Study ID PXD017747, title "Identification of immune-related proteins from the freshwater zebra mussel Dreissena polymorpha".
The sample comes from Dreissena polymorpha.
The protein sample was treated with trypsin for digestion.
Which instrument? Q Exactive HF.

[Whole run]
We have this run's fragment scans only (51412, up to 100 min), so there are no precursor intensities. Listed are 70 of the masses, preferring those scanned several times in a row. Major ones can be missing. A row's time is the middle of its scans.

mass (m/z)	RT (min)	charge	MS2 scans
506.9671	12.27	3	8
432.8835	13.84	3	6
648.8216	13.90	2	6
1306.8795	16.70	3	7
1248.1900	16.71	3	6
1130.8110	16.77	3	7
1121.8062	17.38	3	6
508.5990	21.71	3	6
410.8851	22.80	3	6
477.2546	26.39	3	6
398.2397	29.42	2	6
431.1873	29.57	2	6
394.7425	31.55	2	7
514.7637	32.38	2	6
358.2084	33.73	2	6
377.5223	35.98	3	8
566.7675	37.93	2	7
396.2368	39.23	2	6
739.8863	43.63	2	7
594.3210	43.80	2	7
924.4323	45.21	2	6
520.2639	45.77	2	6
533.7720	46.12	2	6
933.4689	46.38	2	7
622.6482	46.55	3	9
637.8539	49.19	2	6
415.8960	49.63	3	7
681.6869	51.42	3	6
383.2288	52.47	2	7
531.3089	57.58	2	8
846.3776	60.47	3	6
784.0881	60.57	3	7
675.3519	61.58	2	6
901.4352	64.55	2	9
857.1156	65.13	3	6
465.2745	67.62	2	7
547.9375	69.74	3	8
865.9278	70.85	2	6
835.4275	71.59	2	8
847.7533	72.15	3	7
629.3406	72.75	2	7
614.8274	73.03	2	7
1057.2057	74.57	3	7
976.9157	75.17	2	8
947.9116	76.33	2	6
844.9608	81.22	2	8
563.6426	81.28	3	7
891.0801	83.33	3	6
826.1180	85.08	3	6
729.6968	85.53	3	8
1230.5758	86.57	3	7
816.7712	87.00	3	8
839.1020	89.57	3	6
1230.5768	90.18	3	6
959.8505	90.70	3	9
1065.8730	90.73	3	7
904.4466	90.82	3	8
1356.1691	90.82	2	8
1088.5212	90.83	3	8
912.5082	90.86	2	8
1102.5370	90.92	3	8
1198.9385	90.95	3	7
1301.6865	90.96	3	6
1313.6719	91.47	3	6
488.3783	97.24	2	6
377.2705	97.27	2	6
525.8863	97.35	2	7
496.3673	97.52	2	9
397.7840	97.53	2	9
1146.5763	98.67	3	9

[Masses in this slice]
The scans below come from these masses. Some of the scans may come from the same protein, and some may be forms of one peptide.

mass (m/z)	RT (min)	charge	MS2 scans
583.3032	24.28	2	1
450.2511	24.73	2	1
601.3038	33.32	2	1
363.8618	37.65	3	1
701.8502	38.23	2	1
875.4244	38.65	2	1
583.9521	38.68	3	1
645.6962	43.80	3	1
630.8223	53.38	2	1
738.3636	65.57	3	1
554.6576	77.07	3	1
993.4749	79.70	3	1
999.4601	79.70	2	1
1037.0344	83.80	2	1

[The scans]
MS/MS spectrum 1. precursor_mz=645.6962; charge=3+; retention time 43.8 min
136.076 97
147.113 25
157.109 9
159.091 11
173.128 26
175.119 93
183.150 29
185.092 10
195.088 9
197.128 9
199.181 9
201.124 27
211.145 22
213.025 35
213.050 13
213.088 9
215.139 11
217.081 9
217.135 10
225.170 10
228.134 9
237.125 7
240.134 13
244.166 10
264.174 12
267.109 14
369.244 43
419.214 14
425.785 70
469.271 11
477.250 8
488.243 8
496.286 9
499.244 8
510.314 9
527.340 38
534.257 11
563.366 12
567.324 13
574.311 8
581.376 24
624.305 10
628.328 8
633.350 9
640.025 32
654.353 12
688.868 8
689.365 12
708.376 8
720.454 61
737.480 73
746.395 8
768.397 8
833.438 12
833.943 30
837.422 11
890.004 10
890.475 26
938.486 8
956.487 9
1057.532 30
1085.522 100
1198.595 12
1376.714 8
Fragment ions: y1-18 (157.109); y1 (175.119); int IP-28 (183.150); int PV (197.128); int IP (211.145); b4-17^2 (240.134); y4^2 (264.174); y6^2 (369.244); b8-18^2 (419.214); y7^2 (425.785); b4 (496.286); y4-17 (510.314); y4 (527.340); b10-18^2 (534.257); int PLPVR (563.366); b5 (567.324); precursor-17^3 (640.025); b6 (654.353); y6-17 (720.454); y6 (737.480); b7 (768.397); y15^2 (833.438); b8-18 (837.422); y16^2 (890.004); b9-18 (938.486); b9 (956.487); a10 (1057.532); b10 (1085.522); b11 (1198.595)
Best hit: RIPEASNSTEIPLPVRR - 99%

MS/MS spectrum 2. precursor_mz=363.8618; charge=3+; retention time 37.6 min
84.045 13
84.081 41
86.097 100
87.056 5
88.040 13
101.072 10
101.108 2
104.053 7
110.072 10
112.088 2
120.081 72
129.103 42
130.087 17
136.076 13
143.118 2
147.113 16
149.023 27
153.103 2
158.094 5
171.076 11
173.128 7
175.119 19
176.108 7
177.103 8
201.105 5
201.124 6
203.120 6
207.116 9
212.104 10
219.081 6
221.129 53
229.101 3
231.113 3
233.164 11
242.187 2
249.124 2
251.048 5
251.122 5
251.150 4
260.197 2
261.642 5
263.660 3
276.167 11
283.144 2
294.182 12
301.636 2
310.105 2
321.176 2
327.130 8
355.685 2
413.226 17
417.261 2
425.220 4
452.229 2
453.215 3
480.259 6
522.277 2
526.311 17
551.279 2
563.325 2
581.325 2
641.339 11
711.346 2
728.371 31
Fragment ions: imm L/I (86.097); imm D (88.040); imm H (110.072); imm R-17 (112.088); imm F (120.081); y1-17 (158.094); int IS-28 (173.128); y1 (175.119); int IS (201.124); y3^2 (207.116); a2 (221.129); b2-18 (231.113); b2 (249.124); int IH (251.150); y4^2 (263.660); y2 (276.167); y5^2 (321.176); y6-18^2 (355.685); y3 (413.226); y4 (526.311); y5 (641.339); y6-17 (711.346); y6 (728.371)
Best hit: TFISDIHTR - 99%

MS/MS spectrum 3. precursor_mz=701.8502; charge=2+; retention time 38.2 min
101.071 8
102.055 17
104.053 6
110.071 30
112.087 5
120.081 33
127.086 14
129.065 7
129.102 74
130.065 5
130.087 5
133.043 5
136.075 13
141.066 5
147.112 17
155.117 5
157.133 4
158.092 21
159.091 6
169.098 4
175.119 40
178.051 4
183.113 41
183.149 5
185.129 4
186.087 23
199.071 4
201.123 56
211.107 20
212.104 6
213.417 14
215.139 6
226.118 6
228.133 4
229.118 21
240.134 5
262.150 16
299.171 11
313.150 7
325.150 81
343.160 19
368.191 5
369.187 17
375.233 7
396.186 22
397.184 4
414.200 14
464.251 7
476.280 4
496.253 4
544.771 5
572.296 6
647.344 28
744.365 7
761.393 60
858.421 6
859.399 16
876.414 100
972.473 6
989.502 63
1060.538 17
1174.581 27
Fragment ions: a1 (102.055); imm R-17 (112.087); int AL-28 (157.133); y1-17 (158.092); y1 (175.119); int AL (185.129); int NA (186.087); a2 (201.123); b2-18 (211.107); int TL (215.139); b2 (229.118); y2 (262.150); int NAL (299.171); b3-18 (325.150); b3 (343.160); y3 (375.233); b4-18 (396.186); b4 (414.200); y4 (476.280); y6 (647.344); y7-17 (744.365); y7 (761.393); y8-17 (859.399); y8 (876.414); y9-17 (972.473); y9 (989.502); y10 (1060.538); y11 (1174.581)
Best hit: EVNALDNGNTLSR - 99%

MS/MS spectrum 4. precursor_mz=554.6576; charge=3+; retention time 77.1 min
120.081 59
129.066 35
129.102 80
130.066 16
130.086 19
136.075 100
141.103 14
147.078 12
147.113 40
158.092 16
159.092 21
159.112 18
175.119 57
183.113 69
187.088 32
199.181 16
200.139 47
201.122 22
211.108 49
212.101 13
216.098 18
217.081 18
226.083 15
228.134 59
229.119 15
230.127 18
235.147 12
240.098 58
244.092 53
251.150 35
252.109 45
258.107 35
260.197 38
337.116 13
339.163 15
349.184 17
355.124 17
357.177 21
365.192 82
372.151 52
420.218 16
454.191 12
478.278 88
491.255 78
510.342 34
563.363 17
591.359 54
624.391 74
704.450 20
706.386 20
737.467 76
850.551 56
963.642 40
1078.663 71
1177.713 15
Fragment ions: y1-18 (129.102); y1-17 (130.086); y1 (147.113); a2 (200.139); b2-17 (211.108); b2 (228.134); y2 (260.197); b3-18 (339.163); b3 (357.177); int INH (365.192); int NEQ (372.151); int LINH (478.278); y4 (510.342); y5 (624.391); y6 (737.467); y7 (850.551); y8 (963.642); y9 (1078.663)
Best hit: INEQVDLLINHILK - 99%

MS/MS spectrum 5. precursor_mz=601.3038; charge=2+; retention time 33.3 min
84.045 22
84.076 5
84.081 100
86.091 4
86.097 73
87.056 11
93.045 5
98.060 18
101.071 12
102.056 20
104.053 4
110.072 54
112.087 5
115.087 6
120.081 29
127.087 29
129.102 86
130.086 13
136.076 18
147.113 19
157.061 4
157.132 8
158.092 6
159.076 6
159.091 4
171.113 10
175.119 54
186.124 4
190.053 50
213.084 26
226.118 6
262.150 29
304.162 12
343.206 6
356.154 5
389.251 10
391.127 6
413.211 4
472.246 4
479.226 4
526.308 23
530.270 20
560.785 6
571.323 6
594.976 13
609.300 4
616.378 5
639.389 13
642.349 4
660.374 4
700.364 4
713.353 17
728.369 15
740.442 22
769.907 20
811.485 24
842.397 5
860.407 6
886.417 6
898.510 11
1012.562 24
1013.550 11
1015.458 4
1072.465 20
Fragment ions: imm L/I (86.097); imm N (87.056); imm M (104.053); imm H (110.072); imm R-17 (112.087); y1-17 (158.092); y1 (175.119); b1 (190.053); y3 (389.251); b3 (391.127); y4 (526.308); y5 (639.389); y6 (740.442); y7 (811.485); y8 (898.510); y9 (1012.562)
Best hit: (ac)-M(ox)NSATIHTLR - 99%

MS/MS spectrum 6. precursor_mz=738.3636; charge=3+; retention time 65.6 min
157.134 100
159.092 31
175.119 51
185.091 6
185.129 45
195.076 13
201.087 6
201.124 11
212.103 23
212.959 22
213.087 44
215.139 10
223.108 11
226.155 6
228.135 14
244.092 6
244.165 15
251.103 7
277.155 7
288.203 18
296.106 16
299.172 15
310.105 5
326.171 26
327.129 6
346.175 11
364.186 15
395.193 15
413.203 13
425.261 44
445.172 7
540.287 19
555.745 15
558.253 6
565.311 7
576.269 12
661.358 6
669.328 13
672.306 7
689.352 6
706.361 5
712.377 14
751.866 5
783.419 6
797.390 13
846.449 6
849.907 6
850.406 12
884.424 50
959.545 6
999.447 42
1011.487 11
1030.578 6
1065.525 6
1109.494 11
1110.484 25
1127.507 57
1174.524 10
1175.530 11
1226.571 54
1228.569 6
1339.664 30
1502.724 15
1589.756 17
Fragment ions: a2 (157.134); y1 (175.119); int PD-28 (185.091); b2 (185.129); int LS (201.124); int NP (212.103); int PD (213.087); int SY-28 (223.108); int IN (228.135); int QD (244.092); int SY (251.103); int YL (277.155); y2 (288.203); b3 (299.172); int PDL (326.171); int NPD (327.129); int LSY-18 (346.175); int LSY (364.186); int PDLS (413.203); y3 (425.261); y4 (540.287); y9-17^2 (555.745); int PDLSY (576.269); y5 (669.328); int PDLSYL (689.352); y12^2 (751.866); y6 (797.390); y7 (884.424); y8 (999.447); y9-18 (1109.494); y9-17 (1110.484); y9 (1127.507); y10 (1226.571); y11 (1339.664); y12 (1502.724); y13 (1589.756)
Best hit: AINPDLSYLVQDSQEDHIR - 99%

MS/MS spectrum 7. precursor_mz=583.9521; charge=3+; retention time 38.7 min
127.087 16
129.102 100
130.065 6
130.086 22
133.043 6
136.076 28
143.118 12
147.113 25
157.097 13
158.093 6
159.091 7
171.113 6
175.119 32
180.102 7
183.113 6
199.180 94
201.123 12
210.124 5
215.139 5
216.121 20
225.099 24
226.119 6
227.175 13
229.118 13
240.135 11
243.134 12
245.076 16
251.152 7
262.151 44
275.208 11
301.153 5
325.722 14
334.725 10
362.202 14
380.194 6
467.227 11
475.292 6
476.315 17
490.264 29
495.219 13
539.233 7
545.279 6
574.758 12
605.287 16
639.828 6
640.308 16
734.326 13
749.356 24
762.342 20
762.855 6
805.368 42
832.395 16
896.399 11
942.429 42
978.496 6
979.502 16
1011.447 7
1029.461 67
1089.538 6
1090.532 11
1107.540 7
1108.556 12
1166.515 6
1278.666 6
Fragment ions: y1-17 (158.093); y1 (175.119); a2 (199.180); int LD-28 (201.123); int EL-28 (215.139); int HS (225.099); b2 (227.175); int LD (229.118); int EL (243.134); int DE (245.076); int LH (251.152); y2 (262.151); int ELH (380.194); int ELHS (467.227); y4 (490.264); int DELH (495.219); y10-18^2 (574.758); y5 (605.287); y11^2 (640.308); y6 (734.326); y13^2 (762.342); y7 (805.368); y8 (942.429); y9-18 (1011.447); y9 (1029.461); y10 (1166.515)
Best hit: LLDELHSHAEDVESR - 99%

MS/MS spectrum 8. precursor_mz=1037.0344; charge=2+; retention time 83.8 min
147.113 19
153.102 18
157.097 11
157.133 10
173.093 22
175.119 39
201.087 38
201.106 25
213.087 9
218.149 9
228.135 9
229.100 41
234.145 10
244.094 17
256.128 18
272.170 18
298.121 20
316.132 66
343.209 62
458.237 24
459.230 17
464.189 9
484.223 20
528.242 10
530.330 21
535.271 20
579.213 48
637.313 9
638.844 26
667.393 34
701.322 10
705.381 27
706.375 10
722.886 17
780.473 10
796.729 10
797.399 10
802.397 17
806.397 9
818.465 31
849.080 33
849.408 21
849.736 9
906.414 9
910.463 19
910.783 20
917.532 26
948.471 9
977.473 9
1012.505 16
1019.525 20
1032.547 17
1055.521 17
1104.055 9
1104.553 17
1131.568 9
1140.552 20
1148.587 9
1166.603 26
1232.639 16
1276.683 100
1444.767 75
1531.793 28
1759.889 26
Fragment ions: y1 (147.113); a2 (173.093); b2 (201.087); y2 (234.145); int SPA (256.128); int PMS-18 (298.121); int PMS (316.132); int PMSPA (484.223); int PAPFD (528.242); y5 (535.271); y12^2 (638.844); y7 (705.381); y14^2 (722.886); b8 (797.399); y8 (818.465); y9 (917.532); y10 (1032.547); y12 (1276.683); y14 (1444.767); y15 (1531.793); y17 (1759.889)
Best hit: EAIPMSPAPFDVLGLTAESK - 99%

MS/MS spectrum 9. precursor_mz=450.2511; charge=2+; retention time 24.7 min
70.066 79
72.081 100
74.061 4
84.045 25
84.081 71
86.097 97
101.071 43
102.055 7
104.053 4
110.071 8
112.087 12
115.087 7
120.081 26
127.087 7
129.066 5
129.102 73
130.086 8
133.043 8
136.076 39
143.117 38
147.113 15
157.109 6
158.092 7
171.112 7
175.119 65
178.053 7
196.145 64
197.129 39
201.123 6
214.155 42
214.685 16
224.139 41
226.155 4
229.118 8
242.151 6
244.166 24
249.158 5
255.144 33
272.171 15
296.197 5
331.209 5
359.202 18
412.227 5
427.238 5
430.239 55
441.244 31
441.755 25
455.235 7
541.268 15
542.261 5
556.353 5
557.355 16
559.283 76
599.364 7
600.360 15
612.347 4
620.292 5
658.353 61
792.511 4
Fragment ions: imm P (70.066); imm V (72.081); imm E-18 (84.045); imm L/I (86.097); a1 (101.071); imm E (102.055); imm R-17 (112.087); y1-18 (157.109); y1-17 (158.092); y1 (175.119); int VE-28 (201.123); a2 (214.155); b2-18 (224.139); int VE (229.118); b2 (242.151); y2-17 (255.144); y2 (272.171); y3 (359.202); y4-18 (412.227); y4 (430.239); precursor-18^2 (441.244); y5-18 (541.268); y5-17 (542.261); y5 (559.283); y6 (658.353)
Best hit: QLVEASPR - 99%

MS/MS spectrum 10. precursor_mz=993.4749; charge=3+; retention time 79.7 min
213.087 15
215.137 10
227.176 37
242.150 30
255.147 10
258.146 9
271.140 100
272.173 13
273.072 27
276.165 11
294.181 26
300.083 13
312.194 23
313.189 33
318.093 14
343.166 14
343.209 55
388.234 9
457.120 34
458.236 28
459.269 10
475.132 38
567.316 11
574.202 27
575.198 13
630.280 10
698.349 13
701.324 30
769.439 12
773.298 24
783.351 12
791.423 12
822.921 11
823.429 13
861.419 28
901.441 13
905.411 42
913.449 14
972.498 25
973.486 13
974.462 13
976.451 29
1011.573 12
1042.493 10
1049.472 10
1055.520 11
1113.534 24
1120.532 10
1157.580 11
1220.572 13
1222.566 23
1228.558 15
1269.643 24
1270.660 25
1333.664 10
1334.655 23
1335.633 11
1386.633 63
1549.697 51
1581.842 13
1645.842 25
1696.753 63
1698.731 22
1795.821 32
Fragment ions: y2-18 (258.146); b3 (271.140); int QAL (313.189); y4 (567.316); y5 (698.349); b8-18 (823.429); y7 (913.449); y8 (1042.493); y9 (1113.534); y10 (1228.558); y12 (1386.633); y13 (1549.697); y14 (1696.753); y15 (1795.821)
Best hit: AQALQDLTDNLVFYGTDAENTMYKEK - 90%

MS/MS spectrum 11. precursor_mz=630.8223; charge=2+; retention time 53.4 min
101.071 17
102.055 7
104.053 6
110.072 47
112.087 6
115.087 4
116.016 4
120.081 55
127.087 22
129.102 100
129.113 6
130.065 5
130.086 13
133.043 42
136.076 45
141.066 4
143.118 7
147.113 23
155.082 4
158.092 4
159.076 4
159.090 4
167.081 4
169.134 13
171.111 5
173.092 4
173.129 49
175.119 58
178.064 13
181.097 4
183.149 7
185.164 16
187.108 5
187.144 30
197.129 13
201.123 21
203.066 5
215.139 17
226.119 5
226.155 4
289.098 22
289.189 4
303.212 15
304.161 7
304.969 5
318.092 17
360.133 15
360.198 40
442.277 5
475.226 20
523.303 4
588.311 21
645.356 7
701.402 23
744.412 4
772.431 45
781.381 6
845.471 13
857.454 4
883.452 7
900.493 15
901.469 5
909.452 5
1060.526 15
Fragment ions: imm Q (101.071); imm R-17 (112.087); imm R (129.113); imm C(cam) (133.043); y1-17 (158.092); a2 (173.129); y1 (175.119); b2 (201.123); int C(cam)QA (360.133); y3 (360.198); y4 (475.226); y5 (588.311); y6 (701.402); y7 (772.431); y8 (900.493); y9 (1060.526)
Best hit: SLC(cam)QALLDGQR - 99%

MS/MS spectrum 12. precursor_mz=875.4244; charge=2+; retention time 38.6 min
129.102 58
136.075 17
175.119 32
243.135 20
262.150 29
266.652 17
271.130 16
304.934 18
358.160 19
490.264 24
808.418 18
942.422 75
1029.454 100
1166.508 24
Same neutral mass as scan 7, at another charge and at about the same time. Shared peaks include scan 7's y1, y2, y4, y8, y9 and y10.
Fragment ions: y1 (175.119); int EL (243.135); y2 (262.150); int LDE (358.160); y4 (490.264); b7 (808.418); y8 (942.422); y9 (1029.454); y10 (1166.508)
Best hit: LLDELHSHAEDVESR - 90%

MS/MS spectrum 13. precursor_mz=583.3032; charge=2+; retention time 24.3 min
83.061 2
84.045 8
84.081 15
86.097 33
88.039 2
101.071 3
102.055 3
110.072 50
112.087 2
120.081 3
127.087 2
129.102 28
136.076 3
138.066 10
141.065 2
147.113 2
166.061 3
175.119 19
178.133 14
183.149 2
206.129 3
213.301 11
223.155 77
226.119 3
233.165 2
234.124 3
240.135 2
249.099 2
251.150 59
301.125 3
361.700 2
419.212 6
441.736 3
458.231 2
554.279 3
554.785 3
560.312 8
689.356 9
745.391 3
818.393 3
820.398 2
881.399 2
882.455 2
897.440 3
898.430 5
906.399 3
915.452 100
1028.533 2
Fragment ions: imm E-18 (84.045); imm L/I (86.097); imm E (102.055); imm H (110.072); imm R-17 (112.087); y1 (175.119); a2 (223.155); b2 (251.150); y8^2 (458.231); y5 (560.312); y6 (689.356); y7 (818.393); y8-18 (897.440); y8-17 (898.430); y8 (915.452); y9 (1028.533)
Best hit: HLPEEGNTLR - 99%

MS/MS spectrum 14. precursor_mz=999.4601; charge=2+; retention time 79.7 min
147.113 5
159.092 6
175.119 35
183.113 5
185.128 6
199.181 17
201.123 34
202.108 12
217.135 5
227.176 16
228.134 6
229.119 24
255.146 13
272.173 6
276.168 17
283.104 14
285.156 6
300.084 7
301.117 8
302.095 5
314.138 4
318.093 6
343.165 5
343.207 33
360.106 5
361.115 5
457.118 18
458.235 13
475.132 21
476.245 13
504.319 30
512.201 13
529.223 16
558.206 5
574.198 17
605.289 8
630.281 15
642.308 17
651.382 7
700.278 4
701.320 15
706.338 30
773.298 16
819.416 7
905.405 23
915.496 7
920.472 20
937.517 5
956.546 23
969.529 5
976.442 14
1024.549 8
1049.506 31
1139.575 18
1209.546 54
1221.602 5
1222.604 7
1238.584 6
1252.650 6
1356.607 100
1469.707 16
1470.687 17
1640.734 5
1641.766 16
Fragment ions: y1 (175.119); a2 (201.123); int NI (228.134); b2 (229.119); int EGN-18 (283.104); int GNI (285.156); int EGN (301.117); y4-18 (458.235); y4 (476.245); b5-17 (512.201); b5 (529.223); y5 (605.289); b6 (642.308); y6 (706.338); y7 (819.416); y8 (920.472); y9 (1049.506); y10 (1209.546); y11 (1356.607); y12 (1469.707); y14 (1640.734)
Best hit: DLEGNIFC(cam)ETITETAER - 99%

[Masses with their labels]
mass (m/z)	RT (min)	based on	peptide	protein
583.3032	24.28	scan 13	HLPEEGNTLR	Synembryn-A (A0A9D4MJH0)
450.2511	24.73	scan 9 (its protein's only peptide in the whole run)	QLVEASPR	NADAR domain-containing protein (A0A9D3YFM4) (rests on one peptide)
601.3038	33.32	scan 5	(ac)-M(ox)NSATIHTLR	Synembryn-A (A0A9D4MJH0)
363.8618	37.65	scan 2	TFISDIHTR	Uncharacterized protein (A0A9D4GWT8)
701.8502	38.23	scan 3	EVNALDNGNTLSR	Uncharacterized protein (A0A9D4GWT8)
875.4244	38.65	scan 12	LLDELHSHAEDVESR	Uncharacterized protein (A0A9D4GWT8)
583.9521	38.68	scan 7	LLDELHSHAEDVESR	Uncharacterized protein (A0A9D4GWT8)
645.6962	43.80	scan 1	RIPEASNSTEIPLPVRR	E3 ubiquitin-protein ligase CBL (A0A9D3Y5V2)
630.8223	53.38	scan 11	SLC(cam)QALLDGQR	E3 ubiquitin-protein ligase CBL (A0A9D3Y5V2)
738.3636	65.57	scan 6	AINPDLSYLVQDSQEDHIR	E3 ubiquitin-protein ligase CBL (A0A9D3Y5V2)
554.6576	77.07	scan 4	INEQVDLLINHILK	Uncharacterized protein (A0A9D4GWT8)
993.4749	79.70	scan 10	AQALQDLTDNLVFYGTDAENTMYKEK	Uncharacterized protein (A0A9D4GWT8)
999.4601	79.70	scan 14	DLEGNIFC(cam)ETITETAER	Uncharacterized protein (A0A9D4GWT8)
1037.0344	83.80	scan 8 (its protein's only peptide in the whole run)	EAIPMSPAPFDVLGLTAESK	Uncharacterized protein (A0A9D4EU95) (rests on one peptide)

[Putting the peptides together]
- Scans 1, 6 and 11: 3 peptides of E3 ubiquitin-protein ligase CBL (DPMN_194357, A0A9D3Y5V2). These scans cover residues 102-112, 123-141 and 424-440 of its 502 residues.
- Scans 2, 3, 4, 7, 10, 12 and 14: 6 peptides of Uncharacterized protein (DPMN_126289, A0A9D4GWT8). These scans cover residues 96-108, 216-224, 257-270, 275-289, 304-329 and 630-646 of its 737 residues.
- Scans 5 and 13: 2 peptides of Synembryn-A (DPMN_000684, A0A9D4MJH0). These scans cover residues 1-10 and 393-402 of its 561 residues.